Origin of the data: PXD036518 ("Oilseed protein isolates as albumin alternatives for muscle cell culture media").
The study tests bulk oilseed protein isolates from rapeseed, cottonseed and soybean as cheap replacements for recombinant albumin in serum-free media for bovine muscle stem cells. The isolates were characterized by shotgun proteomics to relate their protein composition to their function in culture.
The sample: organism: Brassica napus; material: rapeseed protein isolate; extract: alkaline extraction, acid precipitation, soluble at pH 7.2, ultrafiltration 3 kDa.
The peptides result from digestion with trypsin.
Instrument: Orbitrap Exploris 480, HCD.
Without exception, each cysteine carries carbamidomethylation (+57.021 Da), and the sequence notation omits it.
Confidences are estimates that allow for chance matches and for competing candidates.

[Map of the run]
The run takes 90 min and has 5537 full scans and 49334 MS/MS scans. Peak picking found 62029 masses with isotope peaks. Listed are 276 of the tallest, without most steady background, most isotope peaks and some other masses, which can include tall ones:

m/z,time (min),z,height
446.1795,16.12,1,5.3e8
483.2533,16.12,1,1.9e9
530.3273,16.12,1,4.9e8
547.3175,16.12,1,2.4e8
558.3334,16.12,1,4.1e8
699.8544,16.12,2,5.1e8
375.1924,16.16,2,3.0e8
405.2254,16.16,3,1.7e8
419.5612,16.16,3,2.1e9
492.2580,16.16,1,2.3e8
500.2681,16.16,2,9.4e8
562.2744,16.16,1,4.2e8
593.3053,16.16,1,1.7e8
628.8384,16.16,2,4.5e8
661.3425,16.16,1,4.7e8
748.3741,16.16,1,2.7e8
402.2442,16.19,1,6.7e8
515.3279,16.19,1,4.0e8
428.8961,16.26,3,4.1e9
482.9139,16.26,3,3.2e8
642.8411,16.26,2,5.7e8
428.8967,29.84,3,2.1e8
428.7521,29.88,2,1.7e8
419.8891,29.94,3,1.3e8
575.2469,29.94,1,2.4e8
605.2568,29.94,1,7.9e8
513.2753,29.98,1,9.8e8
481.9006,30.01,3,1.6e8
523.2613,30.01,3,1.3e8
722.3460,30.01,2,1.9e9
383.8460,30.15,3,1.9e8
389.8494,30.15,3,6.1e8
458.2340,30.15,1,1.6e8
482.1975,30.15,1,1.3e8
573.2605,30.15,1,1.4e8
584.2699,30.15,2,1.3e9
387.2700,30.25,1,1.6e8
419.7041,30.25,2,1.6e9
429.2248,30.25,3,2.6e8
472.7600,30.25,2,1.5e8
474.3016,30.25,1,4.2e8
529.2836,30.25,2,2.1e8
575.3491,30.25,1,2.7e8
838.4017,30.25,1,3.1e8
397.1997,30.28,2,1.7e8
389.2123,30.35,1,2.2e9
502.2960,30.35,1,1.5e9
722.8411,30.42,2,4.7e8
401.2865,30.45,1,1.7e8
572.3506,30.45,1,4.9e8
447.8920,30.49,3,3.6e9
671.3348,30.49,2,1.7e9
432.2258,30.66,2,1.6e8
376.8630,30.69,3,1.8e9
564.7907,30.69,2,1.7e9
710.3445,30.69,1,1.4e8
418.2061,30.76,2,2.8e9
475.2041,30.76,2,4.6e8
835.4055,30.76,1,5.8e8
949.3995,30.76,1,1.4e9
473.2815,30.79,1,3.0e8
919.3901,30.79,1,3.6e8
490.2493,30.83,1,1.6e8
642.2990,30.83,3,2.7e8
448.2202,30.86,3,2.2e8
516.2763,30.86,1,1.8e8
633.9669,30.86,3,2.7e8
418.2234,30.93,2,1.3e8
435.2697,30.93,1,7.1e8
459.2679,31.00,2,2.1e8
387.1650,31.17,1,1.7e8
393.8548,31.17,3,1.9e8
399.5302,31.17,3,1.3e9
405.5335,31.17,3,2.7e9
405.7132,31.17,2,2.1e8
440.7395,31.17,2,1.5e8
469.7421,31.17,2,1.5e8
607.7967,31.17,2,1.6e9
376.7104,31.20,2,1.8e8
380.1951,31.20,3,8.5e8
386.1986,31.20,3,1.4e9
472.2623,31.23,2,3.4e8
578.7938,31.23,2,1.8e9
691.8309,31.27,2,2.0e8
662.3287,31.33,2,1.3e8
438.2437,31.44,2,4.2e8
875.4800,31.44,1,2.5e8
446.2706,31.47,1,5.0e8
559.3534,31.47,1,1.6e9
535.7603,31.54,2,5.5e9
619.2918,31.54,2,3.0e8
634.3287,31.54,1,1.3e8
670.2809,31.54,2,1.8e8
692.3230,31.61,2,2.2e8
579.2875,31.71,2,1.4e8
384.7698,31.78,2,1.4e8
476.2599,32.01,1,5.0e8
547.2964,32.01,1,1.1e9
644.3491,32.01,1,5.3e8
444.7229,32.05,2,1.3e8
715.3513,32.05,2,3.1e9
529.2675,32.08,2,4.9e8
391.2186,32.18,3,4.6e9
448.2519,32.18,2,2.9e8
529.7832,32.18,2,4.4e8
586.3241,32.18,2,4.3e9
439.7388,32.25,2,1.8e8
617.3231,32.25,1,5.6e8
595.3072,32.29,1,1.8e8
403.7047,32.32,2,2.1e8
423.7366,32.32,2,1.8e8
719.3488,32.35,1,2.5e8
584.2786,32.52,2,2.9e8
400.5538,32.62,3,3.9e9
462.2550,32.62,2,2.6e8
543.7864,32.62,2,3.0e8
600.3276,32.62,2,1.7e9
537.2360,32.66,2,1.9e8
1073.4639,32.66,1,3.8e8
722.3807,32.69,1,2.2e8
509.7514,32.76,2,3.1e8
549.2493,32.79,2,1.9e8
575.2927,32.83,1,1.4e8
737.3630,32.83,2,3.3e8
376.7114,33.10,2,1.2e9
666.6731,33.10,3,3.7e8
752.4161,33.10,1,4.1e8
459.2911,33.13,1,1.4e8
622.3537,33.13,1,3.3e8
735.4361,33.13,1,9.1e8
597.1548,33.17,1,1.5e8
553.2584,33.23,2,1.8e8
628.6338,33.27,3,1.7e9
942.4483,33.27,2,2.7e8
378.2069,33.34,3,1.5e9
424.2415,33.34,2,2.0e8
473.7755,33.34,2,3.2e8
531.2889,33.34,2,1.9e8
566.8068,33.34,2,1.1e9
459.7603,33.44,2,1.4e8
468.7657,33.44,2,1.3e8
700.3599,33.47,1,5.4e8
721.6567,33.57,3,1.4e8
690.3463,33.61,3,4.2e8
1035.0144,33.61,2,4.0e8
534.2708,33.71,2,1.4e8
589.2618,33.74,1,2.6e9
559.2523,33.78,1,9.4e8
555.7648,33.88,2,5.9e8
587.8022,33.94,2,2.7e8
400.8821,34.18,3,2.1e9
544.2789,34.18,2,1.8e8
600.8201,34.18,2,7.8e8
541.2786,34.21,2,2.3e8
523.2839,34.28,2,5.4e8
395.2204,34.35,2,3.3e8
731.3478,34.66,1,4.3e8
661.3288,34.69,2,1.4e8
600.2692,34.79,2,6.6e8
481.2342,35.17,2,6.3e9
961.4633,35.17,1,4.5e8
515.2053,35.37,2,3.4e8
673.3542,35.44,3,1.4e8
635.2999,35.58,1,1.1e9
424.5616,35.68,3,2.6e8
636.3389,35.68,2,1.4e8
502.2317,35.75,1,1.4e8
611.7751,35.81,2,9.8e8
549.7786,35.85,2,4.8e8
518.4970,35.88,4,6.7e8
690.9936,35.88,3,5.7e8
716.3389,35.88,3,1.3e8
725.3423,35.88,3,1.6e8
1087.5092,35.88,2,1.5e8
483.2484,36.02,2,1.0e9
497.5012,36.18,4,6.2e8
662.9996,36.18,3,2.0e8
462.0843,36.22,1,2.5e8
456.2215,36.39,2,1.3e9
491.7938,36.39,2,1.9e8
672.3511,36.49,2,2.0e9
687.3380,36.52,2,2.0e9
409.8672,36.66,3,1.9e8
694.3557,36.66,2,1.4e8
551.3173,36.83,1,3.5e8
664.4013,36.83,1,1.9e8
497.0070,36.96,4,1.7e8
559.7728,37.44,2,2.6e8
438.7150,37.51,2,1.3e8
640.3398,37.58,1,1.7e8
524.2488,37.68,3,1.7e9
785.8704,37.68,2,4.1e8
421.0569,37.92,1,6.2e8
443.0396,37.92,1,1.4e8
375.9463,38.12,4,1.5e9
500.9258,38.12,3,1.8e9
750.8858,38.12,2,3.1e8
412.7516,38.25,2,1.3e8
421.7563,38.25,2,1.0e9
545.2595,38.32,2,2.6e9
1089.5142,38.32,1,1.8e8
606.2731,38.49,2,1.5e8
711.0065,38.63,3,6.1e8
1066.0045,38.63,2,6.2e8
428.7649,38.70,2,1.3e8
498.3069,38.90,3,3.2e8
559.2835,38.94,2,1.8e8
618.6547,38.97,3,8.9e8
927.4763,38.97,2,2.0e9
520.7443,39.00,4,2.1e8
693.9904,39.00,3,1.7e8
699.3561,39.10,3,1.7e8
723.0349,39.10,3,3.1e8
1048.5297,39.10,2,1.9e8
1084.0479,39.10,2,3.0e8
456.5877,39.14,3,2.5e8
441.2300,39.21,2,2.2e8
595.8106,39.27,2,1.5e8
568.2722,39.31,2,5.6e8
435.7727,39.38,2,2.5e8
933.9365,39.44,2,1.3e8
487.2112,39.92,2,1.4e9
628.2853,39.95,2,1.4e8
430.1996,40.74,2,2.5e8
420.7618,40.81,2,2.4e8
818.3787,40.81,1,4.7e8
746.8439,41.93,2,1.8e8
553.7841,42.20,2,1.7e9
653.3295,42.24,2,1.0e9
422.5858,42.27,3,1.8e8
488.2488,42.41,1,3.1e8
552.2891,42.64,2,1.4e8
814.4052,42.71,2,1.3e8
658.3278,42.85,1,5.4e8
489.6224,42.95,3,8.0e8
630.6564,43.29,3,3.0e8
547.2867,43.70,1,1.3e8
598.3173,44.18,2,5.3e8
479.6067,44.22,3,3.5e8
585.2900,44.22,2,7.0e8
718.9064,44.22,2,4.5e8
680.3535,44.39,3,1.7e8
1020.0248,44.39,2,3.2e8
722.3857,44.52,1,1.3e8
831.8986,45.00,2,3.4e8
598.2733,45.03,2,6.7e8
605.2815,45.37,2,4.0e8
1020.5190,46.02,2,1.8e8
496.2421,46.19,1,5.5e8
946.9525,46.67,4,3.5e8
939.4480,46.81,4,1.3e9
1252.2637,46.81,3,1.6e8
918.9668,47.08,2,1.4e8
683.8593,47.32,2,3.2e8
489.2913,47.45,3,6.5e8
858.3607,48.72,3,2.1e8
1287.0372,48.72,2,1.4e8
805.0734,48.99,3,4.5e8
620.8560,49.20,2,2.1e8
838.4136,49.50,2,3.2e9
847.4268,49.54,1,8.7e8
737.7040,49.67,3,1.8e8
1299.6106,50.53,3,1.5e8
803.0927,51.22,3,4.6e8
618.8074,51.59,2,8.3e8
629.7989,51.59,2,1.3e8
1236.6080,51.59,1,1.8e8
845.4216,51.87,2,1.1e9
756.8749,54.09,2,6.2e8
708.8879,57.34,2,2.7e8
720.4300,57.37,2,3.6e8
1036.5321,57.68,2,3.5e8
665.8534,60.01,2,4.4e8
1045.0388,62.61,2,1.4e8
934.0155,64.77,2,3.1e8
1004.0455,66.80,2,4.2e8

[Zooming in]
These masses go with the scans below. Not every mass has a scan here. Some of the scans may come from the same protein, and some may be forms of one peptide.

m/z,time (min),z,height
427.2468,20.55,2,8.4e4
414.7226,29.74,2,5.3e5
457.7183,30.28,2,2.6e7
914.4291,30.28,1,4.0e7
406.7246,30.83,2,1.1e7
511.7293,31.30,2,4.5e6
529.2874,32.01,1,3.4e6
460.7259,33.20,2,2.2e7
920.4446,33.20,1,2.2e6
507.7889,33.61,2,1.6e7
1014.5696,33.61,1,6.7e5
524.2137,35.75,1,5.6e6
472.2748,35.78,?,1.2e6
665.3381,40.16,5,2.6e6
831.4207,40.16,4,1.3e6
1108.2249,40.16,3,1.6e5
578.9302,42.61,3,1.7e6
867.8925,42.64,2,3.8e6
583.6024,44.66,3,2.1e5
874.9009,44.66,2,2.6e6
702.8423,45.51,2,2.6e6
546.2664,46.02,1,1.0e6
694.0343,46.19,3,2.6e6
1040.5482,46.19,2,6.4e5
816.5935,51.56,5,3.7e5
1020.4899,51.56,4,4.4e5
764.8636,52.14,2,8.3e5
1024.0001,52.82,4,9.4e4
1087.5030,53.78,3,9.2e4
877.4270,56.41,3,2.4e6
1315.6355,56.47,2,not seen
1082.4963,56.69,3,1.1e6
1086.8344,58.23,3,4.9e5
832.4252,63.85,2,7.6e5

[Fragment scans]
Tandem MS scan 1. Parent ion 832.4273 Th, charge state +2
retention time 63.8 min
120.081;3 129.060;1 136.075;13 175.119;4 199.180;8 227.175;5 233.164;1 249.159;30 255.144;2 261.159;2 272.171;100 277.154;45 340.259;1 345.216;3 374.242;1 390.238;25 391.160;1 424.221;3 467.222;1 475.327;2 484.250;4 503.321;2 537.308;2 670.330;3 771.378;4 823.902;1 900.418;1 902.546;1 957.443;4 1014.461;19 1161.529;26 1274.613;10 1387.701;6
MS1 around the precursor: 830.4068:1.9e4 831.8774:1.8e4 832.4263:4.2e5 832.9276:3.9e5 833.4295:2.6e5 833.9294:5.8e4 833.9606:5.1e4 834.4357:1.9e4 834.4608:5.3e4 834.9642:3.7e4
What each peak is: y1 +R at 175.119; y2 +P at 272.171; y4 +PD at 484.250; y5 +W at 670.330; y6 +T at 771.378; y7 +E at 900.418; y8 +G at 957.443; y9 +G at 1014.461; y10 +F at 1161.529; y11 +I at 1274.613; y12 +L at 1387.701; b2 +YI at 277.154; b3 +L at 390.238; b4 +I at 503.321; y2-NH3 at 255.144; y4-NH3 at 467.222; a2 at 249.159; a4 at 475.327; int(IL-CO) at 199.180; int(IL) at 227.175; int(IF-CO) at 233.164; int(IF) at 261.159; int(ILI) at 340.259; int(LIF) at 374.242; int(FGGE) at 391.160; F immonium at 120.081; Y immonium at 136.075
Top hit: YILIFGGETWPDPR (prob. 99%)
Source protein: Epithiospecifier protein (HID58_091312, A0ABQ7XCJ1)

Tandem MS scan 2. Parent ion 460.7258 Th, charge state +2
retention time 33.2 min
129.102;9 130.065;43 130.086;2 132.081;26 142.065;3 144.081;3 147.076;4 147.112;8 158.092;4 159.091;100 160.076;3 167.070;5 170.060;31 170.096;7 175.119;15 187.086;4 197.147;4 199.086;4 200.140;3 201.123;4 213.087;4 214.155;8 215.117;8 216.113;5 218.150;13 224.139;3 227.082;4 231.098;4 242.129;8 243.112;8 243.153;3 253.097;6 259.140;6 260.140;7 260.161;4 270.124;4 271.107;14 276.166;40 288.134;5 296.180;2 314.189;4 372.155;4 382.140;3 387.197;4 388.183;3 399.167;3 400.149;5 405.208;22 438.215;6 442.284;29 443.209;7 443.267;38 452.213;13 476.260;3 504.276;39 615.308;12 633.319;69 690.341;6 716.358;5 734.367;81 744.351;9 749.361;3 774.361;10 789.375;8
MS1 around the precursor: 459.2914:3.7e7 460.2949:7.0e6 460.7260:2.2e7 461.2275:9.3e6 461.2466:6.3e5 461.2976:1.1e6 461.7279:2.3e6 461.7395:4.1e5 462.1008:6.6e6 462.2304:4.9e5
What each peak is: y1 +R at 175.119; y2 +T at 276.166; y3 +E at 405.208; y4 +V at 504.276; y5 +E at 633.319; y6 +T at 734.367; b2 +WT at 288.134; y1-NH3 at 158.092; y2-NH3 at 259.140; y3-H2O at 387.197; y3-NH3 at 388.183; y5-H2O at 615.308; y6-H2O at 716.358; b2-H2O at 270.124; b3-H2O at 399.167; a2 at 260.140; parent-NH3++ at 452.213; int(TE-H2O) at 213.087; int(TE) at 231.098; W immonium at 159.091
Top hit: WTEVETR (prob. 99%)
Source protein: Epithiospecifier protein (HID58_091312, A0ABQ7XCJ1)

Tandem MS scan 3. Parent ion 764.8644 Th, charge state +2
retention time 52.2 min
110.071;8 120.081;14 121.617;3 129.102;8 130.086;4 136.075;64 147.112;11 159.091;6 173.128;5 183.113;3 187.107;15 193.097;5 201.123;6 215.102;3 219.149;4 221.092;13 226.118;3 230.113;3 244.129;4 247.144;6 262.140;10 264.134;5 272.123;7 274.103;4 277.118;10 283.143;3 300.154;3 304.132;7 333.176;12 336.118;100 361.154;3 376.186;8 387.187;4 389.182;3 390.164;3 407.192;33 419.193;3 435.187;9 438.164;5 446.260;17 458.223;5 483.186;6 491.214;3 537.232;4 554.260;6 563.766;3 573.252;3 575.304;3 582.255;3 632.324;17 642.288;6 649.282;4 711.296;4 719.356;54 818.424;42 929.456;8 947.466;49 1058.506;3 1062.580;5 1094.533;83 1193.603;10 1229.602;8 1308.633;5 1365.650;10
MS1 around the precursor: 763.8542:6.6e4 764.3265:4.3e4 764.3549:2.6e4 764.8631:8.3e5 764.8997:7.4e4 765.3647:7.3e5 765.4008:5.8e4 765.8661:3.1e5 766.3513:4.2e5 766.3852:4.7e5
What each peak is: y1 +K at 147.112; y2 +D at 262.140; y3 +A at 333.176; y4 +L at 446.260; y5 +E at 575.304; y6 +G at 632.324; y7 +S at 719.356; y8 +V at 818.424; y9 +E at 947.466; y10 +F at 1094.533; y11 +V at 1193.603; y12 +D at 1308.633; y13 +G at 1365.650; b2 +YG at 221.092; b3 +D at 336.118; b4 +V at 435.187; b5 +F at 582.255; b6 +E at 711.296; y1-H2O at 129.102; y1-NH3 at 130.086; y2-H2O at 244.129; y9-H2O at 929.456; a2 at 193.097; a4 at 407.192; a5 at 554.260; int(VS) at 187.107; int(DV) at 215.102; int(VF-CO) at 219.149; int(VF) at 247.144; int(GDV) at 272.123; int(SGE) at 274.103; int(FE) at 277.118; int(GEL) at 300.154; int(VFE) at 376.186; int(SGEL) at 387.187; int(GDVF) at 419.193; int(DVFE) at 491.214; F immonium at 120.081; Y immonium at 136.075
Top hit: YGDVFEVSGELADK (prob. 99%)
Source protein: SMP domain-containing protein (HID58_018929, A0ABQ8DBS2)

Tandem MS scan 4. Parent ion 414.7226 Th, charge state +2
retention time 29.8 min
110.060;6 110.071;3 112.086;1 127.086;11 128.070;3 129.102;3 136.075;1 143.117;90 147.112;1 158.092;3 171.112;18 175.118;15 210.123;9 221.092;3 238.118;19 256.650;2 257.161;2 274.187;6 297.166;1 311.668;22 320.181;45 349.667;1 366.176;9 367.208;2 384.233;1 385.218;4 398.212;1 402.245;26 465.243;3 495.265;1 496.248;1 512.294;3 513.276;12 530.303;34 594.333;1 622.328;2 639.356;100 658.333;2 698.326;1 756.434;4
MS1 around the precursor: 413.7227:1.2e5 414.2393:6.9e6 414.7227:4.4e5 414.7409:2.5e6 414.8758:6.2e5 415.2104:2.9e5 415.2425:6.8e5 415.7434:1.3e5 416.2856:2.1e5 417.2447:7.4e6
What each peak is: no assignments
Top hit: no confident match

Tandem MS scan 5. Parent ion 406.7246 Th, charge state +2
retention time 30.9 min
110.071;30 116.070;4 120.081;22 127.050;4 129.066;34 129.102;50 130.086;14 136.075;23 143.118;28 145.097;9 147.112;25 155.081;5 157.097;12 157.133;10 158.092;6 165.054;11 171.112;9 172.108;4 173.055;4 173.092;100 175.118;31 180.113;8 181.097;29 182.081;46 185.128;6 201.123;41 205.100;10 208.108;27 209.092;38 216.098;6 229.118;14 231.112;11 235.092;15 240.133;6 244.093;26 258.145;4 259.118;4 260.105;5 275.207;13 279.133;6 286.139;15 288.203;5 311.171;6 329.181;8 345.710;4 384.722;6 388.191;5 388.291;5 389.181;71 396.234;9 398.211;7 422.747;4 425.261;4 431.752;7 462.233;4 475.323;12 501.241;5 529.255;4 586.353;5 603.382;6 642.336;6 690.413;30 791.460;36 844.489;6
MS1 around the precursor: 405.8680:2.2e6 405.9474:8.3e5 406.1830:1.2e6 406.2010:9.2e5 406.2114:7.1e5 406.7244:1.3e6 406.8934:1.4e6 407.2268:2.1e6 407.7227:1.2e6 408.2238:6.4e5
What each peak is: y1 +K at 147.112; y4 +HGG at 398.211; y5 +M at 529.255; y6 +L at 642.336; b2 +GL at 171.112; y1-H2O at 129.102; y1-NH3 at 130.086; a2 at 143.118; H immonium at 110.071
Top hit: GLLMHGGK (prob. 70%)
Source protein: Epithiospecifier protein (HID58_091312, A0ABQ7XCJ1), if the peptide is right

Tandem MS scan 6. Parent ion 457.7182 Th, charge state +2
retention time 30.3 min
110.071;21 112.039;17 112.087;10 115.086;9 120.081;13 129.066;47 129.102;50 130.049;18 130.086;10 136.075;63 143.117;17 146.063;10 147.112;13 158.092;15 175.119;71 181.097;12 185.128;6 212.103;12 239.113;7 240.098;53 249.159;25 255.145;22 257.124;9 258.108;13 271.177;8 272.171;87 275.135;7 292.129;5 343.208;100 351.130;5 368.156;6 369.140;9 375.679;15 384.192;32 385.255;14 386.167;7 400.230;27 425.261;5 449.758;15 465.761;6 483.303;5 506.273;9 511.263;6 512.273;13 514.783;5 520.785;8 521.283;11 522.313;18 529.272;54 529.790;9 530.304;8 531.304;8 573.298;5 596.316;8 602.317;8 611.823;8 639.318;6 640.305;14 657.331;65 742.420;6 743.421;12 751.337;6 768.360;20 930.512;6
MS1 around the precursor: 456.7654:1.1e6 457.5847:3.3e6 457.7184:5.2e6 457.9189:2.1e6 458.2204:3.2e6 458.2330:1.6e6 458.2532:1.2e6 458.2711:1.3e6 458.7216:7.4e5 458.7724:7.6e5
What each peak is: y1 +R at 175.119; y2 +P at 272.171; y3 +Q at 400.230; y4 +E at 529.272; y5 +Q at 657.331; b1 +[Acetyl]-S at 130.049; b2 +Q at 258.108; b3 +Q at 386.167; y1-NH3 at 158.092; y2-NH3 at 255.145; y4-H2O at 511.263; y5-H2O at 639.318; y5-NH3 at 640.305; y6-NH3 at 768.360; y6-H2O++ at 384.192; b2-H2O at 240.098; b3-H2O at 368.156; b3-NH3 at 369.140; int(QQ) at 257.124; R-NH3 immonium at 112.087
Top hit: [Acetyl]-SQQEQPR (prob. 99%)
Source protein: SMP domain-containing protein (HID58_018929, A0ABQ8DBS2)

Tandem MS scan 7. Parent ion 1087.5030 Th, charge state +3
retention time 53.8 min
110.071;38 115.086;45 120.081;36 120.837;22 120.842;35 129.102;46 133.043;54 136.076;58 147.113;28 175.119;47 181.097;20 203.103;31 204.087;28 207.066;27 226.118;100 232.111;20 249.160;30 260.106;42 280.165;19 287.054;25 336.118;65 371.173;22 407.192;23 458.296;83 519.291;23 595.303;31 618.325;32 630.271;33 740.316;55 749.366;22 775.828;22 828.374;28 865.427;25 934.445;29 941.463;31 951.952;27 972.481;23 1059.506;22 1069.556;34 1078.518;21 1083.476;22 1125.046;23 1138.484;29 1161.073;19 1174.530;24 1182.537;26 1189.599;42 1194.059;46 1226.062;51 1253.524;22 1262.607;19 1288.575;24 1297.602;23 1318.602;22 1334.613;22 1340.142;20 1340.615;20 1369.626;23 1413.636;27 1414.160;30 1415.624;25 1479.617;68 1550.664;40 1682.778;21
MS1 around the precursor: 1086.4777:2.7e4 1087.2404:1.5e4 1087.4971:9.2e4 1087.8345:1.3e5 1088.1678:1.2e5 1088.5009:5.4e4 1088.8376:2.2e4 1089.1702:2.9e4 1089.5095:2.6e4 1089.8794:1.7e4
What each peak is: y1 +R at 175.119; y10 at 1138.484; y11 +D at 1253.524; y13 +PE at 1479.617; y13++ at 740.316; y14 +A at 1550.664; y14++ at 775.828; y22++ at 1182.537; y23++ +S at 1226.062; y25++ +EV at 1340.142; y26++ +F at 1413.636; b3 +YGD at 336.118; b10 at 1083.476; y13-CH4SO at 1415.624; y23-CH4SO++ at 1194.059; F immonium at 120.081; Y immonium at 136.076
Top hit: YGDVFEVSGELADKTVAPEDANMM[Oxidation]QAAETR (prob. 50%); or YGDVFEVSGELADKTVAPEDANM[Oxidation]MQAAETR (prob. 40%)
Source protein: SMP domain-containing protein (HID58_018929, A0ABQ8DBS2)

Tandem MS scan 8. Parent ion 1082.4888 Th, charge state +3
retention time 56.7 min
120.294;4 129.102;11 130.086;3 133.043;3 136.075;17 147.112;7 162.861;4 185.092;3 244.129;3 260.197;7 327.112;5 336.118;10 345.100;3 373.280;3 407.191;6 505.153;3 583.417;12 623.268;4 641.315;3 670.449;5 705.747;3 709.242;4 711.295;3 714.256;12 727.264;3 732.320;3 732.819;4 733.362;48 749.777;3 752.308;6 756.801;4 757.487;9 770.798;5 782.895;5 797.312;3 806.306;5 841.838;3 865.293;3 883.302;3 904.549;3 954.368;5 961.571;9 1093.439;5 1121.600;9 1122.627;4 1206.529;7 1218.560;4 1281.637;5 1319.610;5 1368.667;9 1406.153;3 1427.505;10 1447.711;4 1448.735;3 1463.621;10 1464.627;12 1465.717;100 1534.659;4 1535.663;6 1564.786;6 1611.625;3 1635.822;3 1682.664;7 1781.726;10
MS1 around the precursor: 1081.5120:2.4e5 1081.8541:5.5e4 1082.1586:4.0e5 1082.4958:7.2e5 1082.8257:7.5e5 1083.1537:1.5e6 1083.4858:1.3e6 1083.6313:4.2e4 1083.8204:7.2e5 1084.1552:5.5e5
What each peak is: y13 at 1464.627; y13++ at 732.819; y14 +A at 1535.663; y23++ at 1218.560; y26++ +FEV at 1406.153; b3 +YGD at 336.118; b6 +VFE at 711.295; Y immonium at 136.075
Top hit: YGDVFEVSGELADKTVAPEDAN[Deamidated]MMQAAETR (prob. 25%); or YGDVFEVSGELADKTVAPEDANMMQ[Deamidated]AAETR (prob. 15%)
Source protein: SMP domain-containing protein (HID58_018929, A0ABQ8DBS2), if the peptide is right

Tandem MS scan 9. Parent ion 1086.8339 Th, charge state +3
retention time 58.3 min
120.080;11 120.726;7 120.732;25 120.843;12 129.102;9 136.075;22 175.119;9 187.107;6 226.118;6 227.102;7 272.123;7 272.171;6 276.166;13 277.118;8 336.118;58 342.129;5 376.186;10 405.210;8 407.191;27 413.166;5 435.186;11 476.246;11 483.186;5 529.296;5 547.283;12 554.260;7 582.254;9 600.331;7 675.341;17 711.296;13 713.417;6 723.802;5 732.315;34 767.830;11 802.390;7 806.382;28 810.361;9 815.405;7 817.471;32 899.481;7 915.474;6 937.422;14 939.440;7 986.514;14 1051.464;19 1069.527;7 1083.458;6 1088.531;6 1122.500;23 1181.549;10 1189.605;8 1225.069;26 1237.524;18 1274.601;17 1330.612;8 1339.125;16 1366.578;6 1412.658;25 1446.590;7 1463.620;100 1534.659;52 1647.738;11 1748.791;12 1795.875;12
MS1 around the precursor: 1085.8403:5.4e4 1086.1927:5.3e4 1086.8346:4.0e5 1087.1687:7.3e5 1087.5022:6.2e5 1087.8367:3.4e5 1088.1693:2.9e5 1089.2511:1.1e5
Compared with scan 3, the neutral mass is about 1729.77 Da heavier. Recurring here: scan 3's b3, b4, b5 and b6.
What each peak is: y1 +R at 175.119; y2 +T at 276.166; y3 +E at 405.210; y4 +A at 476.246; y5 +A at 547.283; y6 +Q at 675.341; y7 +M at 806.382; y8 +M at 937.422; y9 +N at 1051.464; y10 +A at 1122.500; y11 +D at 1237.524; y12 +E at 1366.578; y13 +P at 1463.620; y13++ at 732.315; y14 +A at 1534.659; y14++ at 767.830; y15 +I at 1647.738; y16 +T at 1748.791; y22++ at 1181.549; y23++ +S at 1225.069; y24++ +V at 1274.601; y25++ +E at 1339.125; y26++ +F at 1412.658; b3 +YGD at 336.118; b4 +V at 435.186; b5 +F at 582.254; b6 +E at 711.296; b7 +V at 810.361; b10 +SGE at 1083.458; b17 at 1795.875; y13-NH3 at 1446.590; y13-NH3++ at 723.802; y25-NH3++ at 1330.612; a4 at 407.191; a5 at 554.260; int(VS) at 187.107; int(PE) at 227.102; int(GDV) at 272.123; int(FE) at 277.118; int(PED) at 342.129; int(VFE) at 376.186; int(APED) at 413.166; F immonium at 120.080; Y immonium at 136.075
Top hit: YGDVFEVSGELADKTIAPEDANMMQAAETR (prob. 99%)
Source protein: a variant or close relative of SMP domain-containing protein (HID58_018929, A0ABQ8DBS2)

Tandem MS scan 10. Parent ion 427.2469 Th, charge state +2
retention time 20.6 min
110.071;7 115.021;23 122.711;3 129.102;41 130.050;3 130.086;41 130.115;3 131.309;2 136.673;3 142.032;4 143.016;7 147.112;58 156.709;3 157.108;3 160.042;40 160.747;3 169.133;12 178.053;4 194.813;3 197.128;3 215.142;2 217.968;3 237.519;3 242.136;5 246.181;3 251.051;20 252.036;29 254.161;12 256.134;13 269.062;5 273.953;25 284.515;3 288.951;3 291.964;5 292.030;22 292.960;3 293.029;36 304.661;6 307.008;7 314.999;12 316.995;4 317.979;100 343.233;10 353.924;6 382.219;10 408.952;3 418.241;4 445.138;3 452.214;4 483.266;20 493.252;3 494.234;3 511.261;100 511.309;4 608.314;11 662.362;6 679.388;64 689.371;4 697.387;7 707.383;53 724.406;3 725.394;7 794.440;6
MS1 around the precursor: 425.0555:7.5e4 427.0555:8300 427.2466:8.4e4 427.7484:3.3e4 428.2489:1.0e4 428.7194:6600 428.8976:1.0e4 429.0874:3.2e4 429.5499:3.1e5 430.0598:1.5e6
What each peak is: y1 +K at 147.112; y2 +V at 246.181; y3 +P at 343.233; y6 +PQE at 697.387; b2 +RP at 254.161; b3 +Q at 382.219; b4 +E at 511.261; b4++ at 256.134; b5 +P at 608.314; b5++ at 304.661; b6 +V at 707.383; y1-H2O at 129.102; y1-NH3 at 130.086; b4-H2O at 493.252; b4-NH3 at 494.234; b6-H2O at 689.371; a4 at 483.266; a6 at 679.388; parent-H2O++ at 418.241; int(PV-CO) at 169.133; int(PV) at 197.128; int(PQEP) at 452.214
Top hit: RPQEPVK (prob. 99%)
Source protein: SMP domain-containing protein (HID58_018929, A0ABQ8DBS2)

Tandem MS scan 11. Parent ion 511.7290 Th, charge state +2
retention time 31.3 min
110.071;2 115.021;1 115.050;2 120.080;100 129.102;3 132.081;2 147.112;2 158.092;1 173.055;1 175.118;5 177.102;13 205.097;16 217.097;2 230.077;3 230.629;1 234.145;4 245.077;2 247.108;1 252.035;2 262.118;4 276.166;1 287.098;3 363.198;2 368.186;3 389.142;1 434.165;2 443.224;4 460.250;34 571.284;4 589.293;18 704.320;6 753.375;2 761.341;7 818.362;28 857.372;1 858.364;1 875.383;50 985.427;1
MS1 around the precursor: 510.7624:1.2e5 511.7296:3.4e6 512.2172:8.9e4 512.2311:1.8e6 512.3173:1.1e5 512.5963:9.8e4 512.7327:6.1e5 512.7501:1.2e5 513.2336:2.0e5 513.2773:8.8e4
What each peak is: y1 +R at 175.118; y2 +T at 276.166; y3 +S at 363.198; y4 +P at 460.250; y5 +E at 589.293; y6 +D at 704.320; y7 +G at 761.341; y8 +G at 818.362; y9 +G at 875.383; b2 +FG at 205.097; b3 +G at 262.118; b5 +GD at 434.165; y1-NH3 at 158.092; y4-NH3 at 443.224; y5-H2O at 571.284; y9-H2O at 857.372; y9-NH3 at 858.364; a2 at 177.102; int(GG) at 115.050; int(GD) at 173.055; int(GGD) at 230.077; int(DE) at 245.077; int(GGGD) at 287.098; F immonium at 120.080
Top hit: FGGGDEPSTR (prob. 99%)
Source protein: Epithiospecifier protein (HID58_091312, A0ABQ7XCJ1)

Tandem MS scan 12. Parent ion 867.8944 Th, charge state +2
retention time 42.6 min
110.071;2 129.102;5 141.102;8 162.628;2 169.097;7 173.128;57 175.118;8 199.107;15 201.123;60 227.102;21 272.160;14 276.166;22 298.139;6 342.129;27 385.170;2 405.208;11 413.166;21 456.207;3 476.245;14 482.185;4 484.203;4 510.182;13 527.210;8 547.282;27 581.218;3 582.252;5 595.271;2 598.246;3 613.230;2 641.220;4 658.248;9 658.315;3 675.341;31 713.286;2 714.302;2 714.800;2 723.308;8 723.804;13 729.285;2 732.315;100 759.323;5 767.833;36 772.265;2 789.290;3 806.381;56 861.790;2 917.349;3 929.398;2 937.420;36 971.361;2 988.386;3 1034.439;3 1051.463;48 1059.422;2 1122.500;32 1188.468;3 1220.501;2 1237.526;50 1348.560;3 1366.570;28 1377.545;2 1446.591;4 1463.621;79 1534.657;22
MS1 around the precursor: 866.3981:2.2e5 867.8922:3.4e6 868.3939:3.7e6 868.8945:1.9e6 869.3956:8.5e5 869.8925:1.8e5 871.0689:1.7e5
What each peak is: y1 +R at 175.118; y2 +T at 276.166; y3 +E at 405.208; y4 +A at 476.245; y5 +A at 547.282; y6 +Q at 675.341; y7 +M at 806.381; y8 +M at 937.420; y9 +N at 1051.463; y10 +A at 1122.500; y11 +D at 1237.526; y12 +E at 1366.570; y13 +P at 1463.621; y13++ at 732.315; y14 +A at 1534.657; y14++ at 767.833; b2 +TV at 201.123; b3 +A at 272.160; b9 at 929.398; y6-NH3 at 658.315; y9-NH3 at 1034.439; y11-NH3 at 1220.501; y12-H2O at 1348.560; y13-NH3 at 1446.591; y13-H2O++ at 723.308; y13-NH3++ at 723.804; y14-NH3++ at 759.323; b6-H2O at 595.271; a2 at 173.128; int(AP-CO) at 141.102; int(AP) at 169.097; int(PE-CO) at 199.107; int(PE) at 227.102; int(APE) at 298.139; int(PED) at 342.129; int(APED) at 413.166; int(PEDAN) at 527.210; int(PEDANM) at 658.248
Top hit: TVAPEDANMMQAAETR (prob. 99%)
Source protein: SMP domain-containing protein (HID58_018929, A0ABQ8DBS2)

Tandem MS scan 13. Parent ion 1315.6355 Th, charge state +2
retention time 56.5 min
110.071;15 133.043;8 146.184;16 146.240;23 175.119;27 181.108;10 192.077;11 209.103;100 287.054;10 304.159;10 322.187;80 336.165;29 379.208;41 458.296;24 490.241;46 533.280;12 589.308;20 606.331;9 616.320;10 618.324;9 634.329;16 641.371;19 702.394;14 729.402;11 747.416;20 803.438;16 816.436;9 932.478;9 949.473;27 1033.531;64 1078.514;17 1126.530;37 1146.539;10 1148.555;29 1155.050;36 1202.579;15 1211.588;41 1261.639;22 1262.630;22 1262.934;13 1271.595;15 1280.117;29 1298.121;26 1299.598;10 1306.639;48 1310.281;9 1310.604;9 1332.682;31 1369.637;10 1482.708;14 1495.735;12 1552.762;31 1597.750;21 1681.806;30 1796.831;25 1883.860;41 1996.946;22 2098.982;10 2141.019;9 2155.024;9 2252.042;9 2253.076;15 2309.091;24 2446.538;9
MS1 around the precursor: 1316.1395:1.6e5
What each peak is: y1 +R at 175.119; y2 +E at 304.159; y3 +W at 490.241; y4 +V at 589.308; y5 +L at 702.394; y6 +T at 803.438; y7 +E at 932.478; y8 +T at 1033.531; y9 +D at 1148.555; y10 +L at 1261.639; y11 +A at 1332.682; y12 +Y at 1495.735; y13 +G at 1552.762; y14 +E at 1681.806; y15 +D at 1796.831; y16 +S at 1883.860; y17 +L at 1996.946; y19 +GT at 2155.024; y20 +P at 2252.042; y20++ at 1126.530; y21 +G at 2309.091; y21++ at 1155.050; y22++ +L at 1211.588; y23++ +H at 1280.117; b2 +AH at 209.103; b3 +L at 322.187; b4 +G at 379.208; b6 +PG at 533.280; b7 +T at 634.329; b8 +L at 747.416; b10 +SD at 949.473; b11 +E at 1078.514; b14 +GYA at 1369.637; b15 +L at 1482.708; b16 +D at 1597.750; b21 at 2141.019; y21-NH3++ at 1146.539; y22-H2O++ at 1202.579; y23-NH3++ at 1271.595; b7-H2O at 616.320; b8-H2O at 729.402; b9-H2O at 816.436; a2 at 181.108; a7 at 606.331; parent-H2O++ at 1306.639; H immonium at 110.071
Top hit: AHLGPGTLSDEGYALDTETLVWER (prob. 99%)
Source protein: Epithiospecifier protein (HID58_091312, A0ABQ7XCJ1)

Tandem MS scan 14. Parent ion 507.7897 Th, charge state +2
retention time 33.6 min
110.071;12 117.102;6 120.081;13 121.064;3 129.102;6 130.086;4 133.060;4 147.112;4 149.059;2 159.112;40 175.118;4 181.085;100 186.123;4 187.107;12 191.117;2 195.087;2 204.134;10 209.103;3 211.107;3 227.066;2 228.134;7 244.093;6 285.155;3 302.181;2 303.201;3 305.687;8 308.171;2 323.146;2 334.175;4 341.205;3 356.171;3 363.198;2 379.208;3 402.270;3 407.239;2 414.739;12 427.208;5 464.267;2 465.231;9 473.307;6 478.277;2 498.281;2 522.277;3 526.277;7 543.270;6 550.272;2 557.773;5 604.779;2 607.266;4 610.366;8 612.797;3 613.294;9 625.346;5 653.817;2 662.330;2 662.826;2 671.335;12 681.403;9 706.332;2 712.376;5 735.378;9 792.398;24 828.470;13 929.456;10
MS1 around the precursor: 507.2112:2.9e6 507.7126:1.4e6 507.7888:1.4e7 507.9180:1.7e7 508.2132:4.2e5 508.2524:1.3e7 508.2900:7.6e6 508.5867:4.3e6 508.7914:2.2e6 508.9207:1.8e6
What each peak is: y1 +K at 147.112; y2 +G at 204.134; y3 +V at 303.201; y4 +V at 402.270; y5 +A at 473.307; y6 +H at 610.366; y6++ at 305.687; y7 +A at 681.403; y7++ at 341.205; y8 +F at 828.470; y8++ at 414.739; b2 +SV at 187.107; b3 +F at 334.175; b7 at 712.376; y1-H2O at 129.102; y1-NH3 at 130.086; y2-H2O at 186.123; a2 at 159.112; int(HAV) at 308.171; int(FAH) at 356.171; int(AHAV) at 379.208; int(HAVV) at 407.239; int(FAHA) at 427.208; H immonium at 110.071; F immonium at 120.081
Top hit: SVFAHAVVGK (prob. 99%)
Source protein: Epithiospecifier protein (HID58_091312, A0ABQ7XCJ1)

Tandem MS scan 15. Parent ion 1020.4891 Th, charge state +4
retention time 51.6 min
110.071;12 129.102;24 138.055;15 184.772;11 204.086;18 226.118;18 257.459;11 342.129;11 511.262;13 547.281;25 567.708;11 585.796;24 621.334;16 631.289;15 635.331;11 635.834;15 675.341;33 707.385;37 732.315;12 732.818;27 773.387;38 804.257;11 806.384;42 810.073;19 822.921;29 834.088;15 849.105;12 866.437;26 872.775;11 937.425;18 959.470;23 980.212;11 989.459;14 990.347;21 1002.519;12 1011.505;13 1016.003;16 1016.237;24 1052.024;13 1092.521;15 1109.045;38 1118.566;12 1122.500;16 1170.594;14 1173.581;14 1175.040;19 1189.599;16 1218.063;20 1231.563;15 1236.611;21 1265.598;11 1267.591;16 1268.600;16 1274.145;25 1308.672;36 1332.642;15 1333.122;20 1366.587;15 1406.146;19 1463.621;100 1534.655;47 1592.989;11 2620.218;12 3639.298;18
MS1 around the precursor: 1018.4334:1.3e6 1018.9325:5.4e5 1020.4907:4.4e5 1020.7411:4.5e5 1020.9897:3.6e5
Relative to scan 12, the neutral mass is about 2344.15 Da heavier. The peaks in common include that scan's y6, y7, y8, y10, y12, y13, y13++ and y14.
What each peak is: y5 at 547.281; y6 +Q at 675.341; y7 +M at 806.384; y8 +M at 937.425; y10 +AN at 1122.500; y12 +ED at 1366.587; y13 +P at 1463.621; y13++ at 732.315; y14 +A at 1534.655; y18++ at 989.459; y23++ at 1218.063; y24++ +V at 1267.591; b4 at 511.262; b6 +PV at 707.385; b10 at 1170.594; b10++ at 585.796; b11++ +V at 635.331; b13++ +FE at 773.387; b14++ +V at 822.921; b15++ +S at 866.437; b17++ +GE at 959.470; b18++ +L at 1016.003; b20++ +AD at 1109.045; b23+++ +KTV at 849.105; b24++ +A at 1308.672; b24+++ at 872.775; b35+++ at 1268.600; parent-NH3++++ at 1016.237; int(PQ) at 226.118; int(PED) at 342.129; b11++ M+1 at 635.834
Top hit: RPQEPVKYGDVFEVSGELADKTVAPEDANMMQAAETR (prob. 99%)
Source protein: SMP domain-containing protein (HID58_018929, A0ABQ8DBS2)

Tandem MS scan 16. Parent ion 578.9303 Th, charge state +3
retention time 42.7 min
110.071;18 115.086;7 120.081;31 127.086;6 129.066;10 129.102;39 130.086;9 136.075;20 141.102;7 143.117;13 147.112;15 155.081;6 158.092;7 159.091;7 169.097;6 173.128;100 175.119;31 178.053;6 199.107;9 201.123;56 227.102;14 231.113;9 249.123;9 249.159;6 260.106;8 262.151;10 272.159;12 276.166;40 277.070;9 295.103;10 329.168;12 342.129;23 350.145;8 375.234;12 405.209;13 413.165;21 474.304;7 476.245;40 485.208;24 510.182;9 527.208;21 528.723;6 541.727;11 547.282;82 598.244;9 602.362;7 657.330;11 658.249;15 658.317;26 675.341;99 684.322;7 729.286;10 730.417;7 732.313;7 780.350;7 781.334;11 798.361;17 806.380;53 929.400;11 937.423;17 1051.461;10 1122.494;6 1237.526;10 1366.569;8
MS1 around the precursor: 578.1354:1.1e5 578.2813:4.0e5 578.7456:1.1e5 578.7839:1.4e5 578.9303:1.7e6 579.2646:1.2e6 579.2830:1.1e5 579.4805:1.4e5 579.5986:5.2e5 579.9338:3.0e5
Same neutral mass as scan 12, at another charge and at about the same time. Recurring here: that scan's y6, y7, y8, y9, y10, y11, y12 and y13++.
What each peak is: y1 +R at 175.119; y2 +T at 276.166; y3 +E at 405.209; y4 +A at 476.245; y5 +A at 547.282; y6 +Q at 675.341; y7 +M at 806.380; y8 +M at 937.423; y9 +N at 1051.461; y10 +A at 1122.494; y11 +D at 1237.526; y12 +E at 1366.569; y13++ +P at 732.313; b2 +TV at 201.123; b3 +A at 272.159; b7 at 684.322; b8 +N at 798.361; b9 +M at 929.400; y1-NH3 at 158.092; y6-H2O at 657.330; y6-NH3 at 658.317; y6-H2O++ at 329.168; b8-H2O at 780.350; b8-NH3 at 781.334; a2 at 173.128; int(AP-CO) at 141.102; int(AP) at 169.097; int(PE-CO) at 199.107; int(PE) at 227.102; int(MQ) at 260.106; int(PED) at 342.129; int(APED) at 413.165; int(PEDAN) at 527.208; int(PEDANM) at 658.249
Top hit: TVAPEDANMMQAAETR (prob. 99%)
Source protein: SMP domain-containing protein (HID58_018929, A0ABQ8DBS2)

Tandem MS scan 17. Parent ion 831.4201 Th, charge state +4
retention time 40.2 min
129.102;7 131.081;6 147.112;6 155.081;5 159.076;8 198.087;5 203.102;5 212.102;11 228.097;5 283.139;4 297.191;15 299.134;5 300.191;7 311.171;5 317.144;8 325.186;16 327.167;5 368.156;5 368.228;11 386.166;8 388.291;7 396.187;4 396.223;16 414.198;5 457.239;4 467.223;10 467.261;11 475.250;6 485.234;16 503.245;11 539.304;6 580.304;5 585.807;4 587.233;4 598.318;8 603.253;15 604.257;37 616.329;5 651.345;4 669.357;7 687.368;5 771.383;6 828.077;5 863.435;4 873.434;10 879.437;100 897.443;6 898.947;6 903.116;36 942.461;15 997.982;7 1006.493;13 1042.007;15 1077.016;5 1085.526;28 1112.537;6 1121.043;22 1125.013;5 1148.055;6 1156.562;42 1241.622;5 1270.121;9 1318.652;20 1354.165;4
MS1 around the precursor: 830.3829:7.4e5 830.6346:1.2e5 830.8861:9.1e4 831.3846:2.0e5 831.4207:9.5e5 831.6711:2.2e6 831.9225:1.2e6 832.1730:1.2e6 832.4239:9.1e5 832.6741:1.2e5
What each peak is: y1 +K at 147.112; y3 +KI at 388.291; y15++ at 863.435; y16++ +A at 898.947; y17++ +S at 942.461; y18++ +Q at 1006.493; y19++ +A at 1042.007; y20++ +S at 1085.526; y21++ +A at 1121.043; y22++ +A at 1156.562; y22+++ at 771.383; y24++ +GI at 1241.622; y24+++ at 828.077; y25++ +G at 1270.121; y26++ +P at 1318.652; y26+++ at 879.437; y27++ +A at 1354.165; y27+++ at 903.116; b2 +AS at 159.076; b4 +GT at 317.144; b6 +SV at 503.245; b7 +I at 616.329; b8 +A at 687.368; y1-H2O at 129.102; y18-NH3++ at 997.982; y20-NH3++ at 1077.016; y21-NH3++ at 1112.537; y22-NH3++ at 1148.055; b3-H2O at 198.087; b4-H2O at 299.134; b5-H2O at 386.166; b6-H2O at 485.234; b7-H2O at 598.318; b8-H2O at 669.357; a2 at 131.081; a6 at 475.250; int(PG) at 155.081; int(PGG) at 212.102; int(APGG) at 283.139; int(SVI) at 300.191; int(PGGI) at 325.186; int(PGGIA) at 396.223; int(PGGIAA) at 467.261
Top hit: ASGTSVIAPGGIAASAQSAANHNATVDRDEDKIK (prob. 99%)
Source protein: a variant or close relative of SMP domain-containing protein (HID58_018929, A0ABQ8DBS2)

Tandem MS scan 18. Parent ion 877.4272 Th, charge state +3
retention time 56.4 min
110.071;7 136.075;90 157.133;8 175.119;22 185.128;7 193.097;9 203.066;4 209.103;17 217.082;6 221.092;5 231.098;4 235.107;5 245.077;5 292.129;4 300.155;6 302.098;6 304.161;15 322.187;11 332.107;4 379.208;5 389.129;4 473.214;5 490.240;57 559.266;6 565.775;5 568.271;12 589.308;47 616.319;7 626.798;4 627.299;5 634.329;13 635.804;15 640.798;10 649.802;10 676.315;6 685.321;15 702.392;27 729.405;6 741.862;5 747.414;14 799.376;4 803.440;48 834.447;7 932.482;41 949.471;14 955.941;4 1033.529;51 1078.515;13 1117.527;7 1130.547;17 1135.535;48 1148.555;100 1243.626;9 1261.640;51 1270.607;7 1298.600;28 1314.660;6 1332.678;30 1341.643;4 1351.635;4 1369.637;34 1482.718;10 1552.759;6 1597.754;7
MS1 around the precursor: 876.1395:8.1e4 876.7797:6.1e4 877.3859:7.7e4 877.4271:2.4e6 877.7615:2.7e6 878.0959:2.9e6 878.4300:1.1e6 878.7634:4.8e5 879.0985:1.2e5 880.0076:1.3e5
The same neutral mass as scan 13, at another charge and at about the same time. Shared peaks include scan 13's y5, y6, y7, y8, y9, y10, y11 and y13.
What each peak is: y1 +R at 175.119; y2 +E at 304.161; y3 +W at 490.240; y4 +V at 589.308; y5 +L at 702.392; y6 +T at 803.440; y7 +E at 932.482; y8 +T at 1033.529; y9 +D at 1148.555; y10 +L at 1261.640; y11 +A at 1332.678; y13 +GY at 1552.759; b2 +AH at 209.103; b3 +L at 322.187; b4 +G at 379.208; b7 +PGT at 634.329; b8 +L at 747.414; b9 +S at 834.447; b10 +D at 949.471; b11 +E at 1078.515; b12 +G at 1135.535; b12++ at 568.271; b13 +Y at 1298.600; b13++ at 649.802; b14 +A at 1369.637; b14++ at 685.321; b15 +L at 1482.718; b15++ at 741.862; b16 +D at 1597.754; b16++ at 799.376; y3-NH3 at 473.214; y9-H2O at 1130.547; y9-H2O++ at 565.775; y10-H2O at 1243.626; y11-H2O at 1314.660; b7-H2O at 616.319; b8-H2O at 729.405; b12-H2O at 1117.527; b12-H2O++ at 559.266; b13-H2O++ at 640.798; b14-H2O at 1351.635; b14-H2O++ at 676.315; b19-H2O++ at 955.941; a13 at 1270.607; a14 at 1341.643; int(AL-CO) at 157.133; int(AL) at 185.128; int(GY-CO) at 193.097; int(SD) at 203.066; int(DT) at 217.082; int(GY) at 221.092; int(TE) at 231.098; int(YA) at 235.107; int(DE) at 245.077; int(GYA) at 292.129; int(ALD) at 300.155; int(DEG) at 302.098; int(SDE) at 332.107; int(SDEG) at 389.129; H immonium at 110.071; Y immonium at 136.075
Top hit: AHLGPGTLSDEGYALDTETLVWER (prob. 99%)
Source protein: Epithiospecifier protein (HID58_091312, A0ABQ7XCJ1)

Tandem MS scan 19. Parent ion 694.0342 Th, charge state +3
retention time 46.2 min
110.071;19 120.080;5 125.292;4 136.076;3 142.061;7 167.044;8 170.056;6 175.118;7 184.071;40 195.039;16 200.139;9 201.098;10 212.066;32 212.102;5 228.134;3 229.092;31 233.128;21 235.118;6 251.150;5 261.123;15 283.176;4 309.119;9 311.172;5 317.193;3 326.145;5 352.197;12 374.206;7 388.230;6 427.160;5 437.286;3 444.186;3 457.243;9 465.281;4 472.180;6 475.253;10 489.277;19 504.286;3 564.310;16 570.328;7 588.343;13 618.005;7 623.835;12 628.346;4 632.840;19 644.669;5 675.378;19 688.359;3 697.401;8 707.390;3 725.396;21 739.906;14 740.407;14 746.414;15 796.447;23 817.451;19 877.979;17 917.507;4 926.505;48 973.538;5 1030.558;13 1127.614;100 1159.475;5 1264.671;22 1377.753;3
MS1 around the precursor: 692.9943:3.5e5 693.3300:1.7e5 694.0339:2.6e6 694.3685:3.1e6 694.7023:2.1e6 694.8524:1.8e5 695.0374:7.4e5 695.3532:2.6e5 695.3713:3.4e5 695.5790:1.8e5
What each peak is: y1 +R at 175.118; y3 +AA at 317.193; y4 +A at 388.230; y5 +T at 489.277; y6 +V at 588.343; y7 +S at 675.378; y8 +A at 746.414; y9 +A at 817.451; y11 +GV at 973.538; y12 +G at 1030.558; y13 +P at 1127.614; y13++ at 564.310; y14 +H at 1264.671; y14++ at 632.840; y15 +I at 1377.753; y16++ +T at 739.906; y17++ +L at 796.447; y18++ +Y at 877.979; y19++ +P at 926.505; y19+++ at 618.005; b2 +NN at 229.092; b3 +P at 326.145; y6-H2O at 570.328; y14-H2O++ at 623.835; y19-H2O++ at 917.507; b2-NH3 at 212.066; b3-NH3 at 309.119; b4-NH3 at 472.180; a2 at 201.098; parent-NH3+++ at 688.359; int(NP) at 212.102; int(GVA) at 228.134; int(PY-CO) at 233.128; int(HP) at 235.118; int(IH) at 251.150; int(PY) at 261.123; int(PGGV) at 311.172; int(TIH) at 352.197; int(PYL) at 374.206; int(LTIH) at 465.281; int(PYLT) at 475.253; int(PYLTIH) at 725.396; H immonium at 110.071; Y immonium at 136.076; y16++ M+1 at 740.407
Top hit: NNPYLTIHPGGVAASVTAAAR (prob. 99%)
Source protein: a variant or close relative of SMP domain-containing protein (HID58_018929, A0ABQ8DBS2)

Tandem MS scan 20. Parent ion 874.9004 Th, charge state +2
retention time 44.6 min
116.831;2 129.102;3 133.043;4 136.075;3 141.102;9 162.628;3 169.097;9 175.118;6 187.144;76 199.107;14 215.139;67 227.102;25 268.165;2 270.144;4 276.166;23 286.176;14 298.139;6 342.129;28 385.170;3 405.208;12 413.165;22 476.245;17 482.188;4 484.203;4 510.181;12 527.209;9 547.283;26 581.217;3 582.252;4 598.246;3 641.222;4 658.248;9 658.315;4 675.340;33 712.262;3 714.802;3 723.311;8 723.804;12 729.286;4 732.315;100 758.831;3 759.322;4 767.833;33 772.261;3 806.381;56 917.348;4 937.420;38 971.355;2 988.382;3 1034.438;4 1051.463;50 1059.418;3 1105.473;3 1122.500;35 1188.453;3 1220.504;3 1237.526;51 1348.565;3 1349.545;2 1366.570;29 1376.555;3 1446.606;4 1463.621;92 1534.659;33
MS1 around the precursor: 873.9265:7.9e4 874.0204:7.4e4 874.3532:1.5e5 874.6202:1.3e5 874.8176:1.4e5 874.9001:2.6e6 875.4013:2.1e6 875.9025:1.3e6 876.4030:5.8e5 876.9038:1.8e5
Against scan 9, this peptide measures about 1509.69 Da lighter. Recurring here: that scan's y9, y10, y11, y12, y13, y13++, y14 and y14++. Shifted by that mass: scan 9's b17 to 286.176 (b3 here).
What each peak is: y1 +R at 175.118; y2 +T at 276.166; y3 +E at 405.208; y4 +A at 476.245; y5 +A at 547.283; y6 +Q at 675.340; y7 +M at 806.381; y8 +M at 937.420; y9 +N at 1051.463; y10 +A at 1122.500; y11 +D at 1237.526; y12 +E at 1366.570; y13 +P at 1463.621; y13++ at 732.315; y14 +A at 1534.659; y14++ at 767.833; b2 +TI at 215.139; b3 +A at 286.176; y6-NH3 at 658.315; y9-NH3 at 1034.438; y10-NH3 at 1105.473; y11-NH3 at 1220.504; y12-H2O at 1348.565; y12-NH3 at 1349.545; y13-NH3 at 1446.606; y13-H2O++ at 723.311; y13-NH3++ at 723.804; y14-H2O++ at 758.831; y14-NH3++ at 759.322; b3-H2O at 268.165; a2 at 187.144; int(AP-CO) at 141.102; int(AP) at 169.097; int(PE-CO) at 199.107; int(PE) at 227.102; int(APE) at 298.139; int(PED) at 342.129; int(APED) at 413.165; int(PEDAN) at 527.209; int(PEDANM) at 658.248
Top hit: TIAPEDANMMQAAETR (prob. 99%)
Source protein: a variant or close relative of SMP domain-containing protein (HID58_018929, A0ABQ8DBS2)

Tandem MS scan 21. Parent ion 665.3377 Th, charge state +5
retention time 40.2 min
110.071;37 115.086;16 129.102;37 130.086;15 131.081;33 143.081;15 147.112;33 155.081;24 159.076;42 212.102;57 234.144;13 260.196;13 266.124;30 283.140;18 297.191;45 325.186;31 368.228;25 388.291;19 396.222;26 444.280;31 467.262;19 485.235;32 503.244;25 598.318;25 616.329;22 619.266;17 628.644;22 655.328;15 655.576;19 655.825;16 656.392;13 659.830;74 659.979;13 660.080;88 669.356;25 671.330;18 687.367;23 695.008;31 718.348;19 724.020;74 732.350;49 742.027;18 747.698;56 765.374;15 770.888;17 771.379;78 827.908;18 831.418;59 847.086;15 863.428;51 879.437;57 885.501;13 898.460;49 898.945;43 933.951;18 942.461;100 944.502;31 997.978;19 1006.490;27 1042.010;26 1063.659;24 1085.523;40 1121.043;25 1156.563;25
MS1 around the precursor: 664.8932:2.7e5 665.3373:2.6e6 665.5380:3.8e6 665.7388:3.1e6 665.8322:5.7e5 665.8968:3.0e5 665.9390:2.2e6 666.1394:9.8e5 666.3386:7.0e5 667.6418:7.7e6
Same neutral mass as scan 17, in a different charge state and at about the same time. The peaks in common include scan 17's y17++, y18++, y19++, y20++, y21++, y22++, y22+++ and y26+++.
What each peak is: y1 +K at 147.112; y2 +I at 260.196; y3 +K at 388.291; y13++ at 770.888; y14++ +N at 827.908; y15++ +A at 863.428; y16++ +A at 898.945; y17++ +S at 942.461; y17+++ at 628.644; y18++ +Q at 1006.490; y18+++ at 671.330; y19++ +A at 1042.010; y19+++ at 695.008; y20++ +S at 1085.523; y20+++ at 724.020; y21++ +A at 1121.043; y21+++ at 747.698; y22++ +A at 1156.563; y22+++ at 771.379; y25+++ +GGI at 847.086; y26+++ +P at 879.437; b2 +AS at 159.076; b6 at 503.244; b7 +I at 616.329; b8 +A at 687.367; b11 +PGG at 898.460; y1-H2O at 129.102; y1-NH3 at 130.086; y17-NH3++ at 933.951; y18-NH3++ at 997.978; b6-H2O at 485.235; b7-H2O at 598.318; b8-H2O at 669.356; a2 at 131.081; parent++++ at 831.418; int(AA-CO) at 115.086; int(AA) at 143.081; int(PG) at 155.081; int(PGG) at 212.102; int(APGG) at 283.140; int(PGGI) at 325.186; int(PGGIA) at 396.222; int(PGGIAA) at 467.262; H immonium at 110.071
Top hit: ASGTSVIAPGGIAASAQSAANHNATVDRDEDKIK (prob. 99%)
Source protein: a variant or close relative of SMP domain-containing protein (HID58_018929, A0ABQ8DBS2)

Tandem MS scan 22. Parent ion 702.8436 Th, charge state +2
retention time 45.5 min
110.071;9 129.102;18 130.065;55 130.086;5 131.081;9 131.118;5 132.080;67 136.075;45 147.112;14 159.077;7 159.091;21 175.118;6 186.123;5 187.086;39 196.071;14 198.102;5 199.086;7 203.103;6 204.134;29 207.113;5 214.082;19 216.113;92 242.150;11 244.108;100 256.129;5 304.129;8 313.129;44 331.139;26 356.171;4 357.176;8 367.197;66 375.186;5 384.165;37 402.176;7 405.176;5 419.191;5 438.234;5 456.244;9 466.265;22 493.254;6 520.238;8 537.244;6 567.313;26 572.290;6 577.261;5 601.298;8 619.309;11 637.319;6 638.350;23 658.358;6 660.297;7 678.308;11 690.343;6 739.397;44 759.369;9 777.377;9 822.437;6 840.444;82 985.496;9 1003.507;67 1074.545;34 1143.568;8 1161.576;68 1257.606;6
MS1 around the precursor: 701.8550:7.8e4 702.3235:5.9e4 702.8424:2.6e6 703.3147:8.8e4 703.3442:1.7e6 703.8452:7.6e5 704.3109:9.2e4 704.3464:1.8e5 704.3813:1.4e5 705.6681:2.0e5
What each peak is: y1 +K at 147.112; y2 +G at 204.134; y3 +Y at 367.197; y4 +V at 466.265; y5 +T at 567.313; y6 +A at 638.350; y7 +T at 739.397; y8 +T at 840.444; y9 +Y at 1003.507; y10 +A at 1074.545; y11 +S at 1161.576; b2 +GW at 244.108; b3 +S at 331.139; b4 +A at 402.176; y1-H2O at 129.102; y1-NH3 at 130.086; y2-H2O at 186.123; y8-H2O at 822.437; y9-H2O at 985.496; y9-H2O++ at 493.254; y11-H2O at 1143.568; y11-H2O++ at 572.290; b3-H2O at 313.129; b4-H2O at 384.165; a2 at 216.113; int(SA-CO) at 131.081; int(SA) at 159.077; int(TT) at 203.103; int(TTAT) at 375.186; Y immonium at 136.075; W immonium at 159.091
Top hit: GWSAYTTATVYGK (prob. 99%)
Source protein: Epithiospecifier protein (HID58_091312, A0ABQ7XCJ1)

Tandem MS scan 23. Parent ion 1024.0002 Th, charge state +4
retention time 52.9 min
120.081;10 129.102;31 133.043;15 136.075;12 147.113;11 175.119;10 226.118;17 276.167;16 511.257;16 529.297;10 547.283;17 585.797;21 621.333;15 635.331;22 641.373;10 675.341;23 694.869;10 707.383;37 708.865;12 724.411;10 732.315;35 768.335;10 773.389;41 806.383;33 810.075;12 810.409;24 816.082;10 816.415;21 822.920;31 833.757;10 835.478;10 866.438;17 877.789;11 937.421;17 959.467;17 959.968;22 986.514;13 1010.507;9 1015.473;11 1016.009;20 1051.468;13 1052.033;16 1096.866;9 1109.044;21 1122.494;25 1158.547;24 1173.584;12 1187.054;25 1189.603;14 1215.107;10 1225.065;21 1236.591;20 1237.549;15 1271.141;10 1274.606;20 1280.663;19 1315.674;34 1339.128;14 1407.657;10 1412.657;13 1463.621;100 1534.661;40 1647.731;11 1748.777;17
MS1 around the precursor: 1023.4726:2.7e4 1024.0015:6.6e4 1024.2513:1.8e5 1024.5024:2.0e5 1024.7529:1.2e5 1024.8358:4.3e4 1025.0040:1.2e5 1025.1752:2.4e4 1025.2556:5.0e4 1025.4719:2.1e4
Against scan 9, the neutral mass is about 834.49 Da heavier. Shared peaks include scan 9's y13++, y14, y15, y16, y23++, y24++, y25++ and y26++.
What each peak is: y1 +R at 175.119; y2 +T at 276.167; y5 +AAE at 547.283; y6 +Q at 675.341; y7 +M at 806.383; y8 +M at 937.421; y9 +N at 1051.468; y10 +A at 1122.494; y13 +PED at 1463.621; y13++ at 732.315; y14 +A at 1534.661; y15 +I at 1647.731; y16 +T at 1748.777; y23++ at 1225.065; y24++ +V at 1274.606; y25++ +E at 1339.128; y26++ +F at 1412.657; b4 at 511.257; b6 +PV at 707.383; b7 +K at 835.478; b10++ +YGD at 585.797; b11++ +V at 635.331; b12++ +F at 708.865; b13++ +E at 773.389; b14++ +V at 822.920; b15++ +S at 866.438; b17++ +GE at 959.467; b18++ +L at 1016.009; b20++ +AD at 1109.044; b22+++ +KT at 816.082; b24++ +IA at 1315.674; b22-NH3++ at 1215.107; b23-H2O++ at 1271.141; int(PQ) at 226.118; F immonium at 120.081; Y immonium at 136.075; b22+++ M+1 at 816.415; b17++ M+1 at 959.968
Top hit: RPQEPVKYGDVFEVSGELADKTIAPEDANMMQAAETR (prob. 99%)
Source protein: a variant or close relative of SMP domain-containing protein (HID58_018929, A0ABQ8DBS2)

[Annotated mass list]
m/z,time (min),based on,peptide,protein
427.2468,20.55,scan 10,RPQEPVK,SMP domain-containing protein (A0ABQ8DBS2)
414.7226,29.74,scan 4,unlabelled,-
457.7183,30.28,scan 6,[Acetyl]-SQQEQPR,SMP domain-containing protein (A0ABQ8DBS2)
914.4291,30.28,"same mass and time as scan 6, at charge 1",[Acetyl]-SQQEQPR,SMP domain-containing protein (A0ABQ8DBS2)
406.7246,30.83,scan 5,GLLMHGGK (uncertain),"Epithiospecifier protein (A0ABQ7XCJ1), if the peptide is right"
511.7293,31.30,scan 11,FGGGDEPSTR,Epithiospecifier protein (A0ABQ7XCJ1)
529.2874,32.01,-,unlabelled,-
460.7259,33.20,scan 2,WTEVETR,Epithiospecifier protein (A0ABQ7XCJ1)
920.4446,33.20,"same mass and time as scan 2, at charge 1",WTEVETR,Epithiospecifier protein (A0ABQ7XCJ1)
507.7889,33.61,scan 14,SVFAHAVVGK,Epithiospecifier protein (A0ABQ7XCJ1)
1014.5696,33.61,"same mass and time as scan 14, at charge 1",SVFAHAVVGK,Epithiospecifier protein (A0ABQ7XCJ1)
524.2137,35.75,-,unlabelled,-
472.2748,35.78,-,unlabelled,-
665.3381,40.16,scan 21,ASGTSVIAPGGIAASAQSAANHNATVDRDEDKIK,a variant or close relative of SMP domain-containing protein (A0ABQ8DBS2)
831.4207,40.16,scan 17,ASGTSVIAPGGIAASAQSAANHNATVDRDEDKIK,a variant or close relative of SMP domain-containing protein (A0ABQ8DBS2)
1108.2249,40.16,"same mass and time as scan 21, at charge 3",ASGTSVIAPGGIAASAQSAANHNATVDRDEDKIK,a variant or close relative of SMP domain-containing protein (A0ABQ8DBS2)
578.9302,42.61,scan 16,TVAPEDANMMQAAETR,SMP domain-containing protein (A0ABQ8DBS2)
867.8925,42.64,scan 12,TVAPEDANMMQAAETR,SMP domain-containing protein (A0ABQ8DBS2)
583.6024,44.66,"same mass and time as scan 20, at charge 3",TIAPEDANMMQAAETR,a variant or close relative of SMP domain-containing protein (A0ABQ8DBS2)
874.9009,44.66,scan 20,TIAPEDANMMQAAETR,a variant or close relative of SMP domain-containing protein (A0ABQ8DBS2)
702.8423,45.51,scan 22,GWSAYTTATVYGK,Epithiospecifier protein (A0ABQ7XCJ1)
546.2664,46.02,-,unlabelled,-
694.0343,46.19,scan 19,NNPYLTIHPGGVAASVTAAAR,a variant or close relative of SMP domain-containing protein (A0ABQ8DBS2)
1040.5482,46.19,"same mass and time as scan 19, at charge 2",NNPYLTIHPGGVAASVTAAAR,a variant or close relative of SMP domain-containing protein (A0ABQ8DBS2)
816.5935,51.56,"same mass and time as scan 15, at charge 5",RPQEPVKYGDVFEVSGELADKTVAPEDANMMQAAETR,SMP domain-containing protein (A0ABQ8DBS2)
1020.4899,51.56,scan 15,RPQEPVKYGDVFEVSGELADKTVAPEDANMMQAAETR,SMP domain-containing protein (A0ABQ8DBS2)
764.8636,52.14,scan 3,YGDVFEVSGELADK,SMP domain-containing protein (A0ABQ8DBS2)
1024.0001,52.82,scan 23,RPQEPVKYGDVFEVSGELADKTIAPEDANMMQAAETR,a variant or close relative of SMP domain-containing protein (A0ABQ8DBS2)
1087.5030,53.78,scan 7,YGDVFEVSGELADKTVAPEDANMM[Oxidation]QAAETR (site uncertain),SMP domain-containing protein (A0ABQ8DBS2)
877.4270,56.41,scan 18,AHLGPGTLSDEGYALDTETLVWER,Epithiospecifier protein (A0ABQ7XCJ1)
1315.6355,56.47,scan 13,AHLGPGTLSDEGYALDTETLVWER,Epithiospecifier protein (A0ABQ7XCJ1)
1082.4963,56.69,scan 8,YGDVFEVSGELADKTVAPEDAN[Deamidated]MMQAAETR (only a guess),"SMP domain-containing protein (A0ABQ8DBS2), if the peptide is right"
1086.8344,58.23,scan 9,YGDVFEVSGELADKTIAPEDANMMQAAETR,a variant or close relative of SMP domain-containing protein (A0ABQ8DBS2)
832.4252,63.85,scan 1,YILIFGGETWPDPR,Epithiospecifier protein (A0ABQ7XCJ1)

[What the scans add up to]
- Scans 1, 2, 11, 13, 14, 18 and 22: 6 peptides of Epithiospecifier protein (HID58_091312, A0ABQ7XCJ1). These scans cover residues 237-243 and 251-321 of its 348 residues. Scan 5 may belong here too.
- Scans 3, 6, 7, 9, 10, 12, 15, 16, 17, 19, 20, 21 and 23: 11 peptides of SMP domain-containing protein (HID58_018929, A0ABQ8DBS2) or of its close relatives. Scan 8 may belong here too.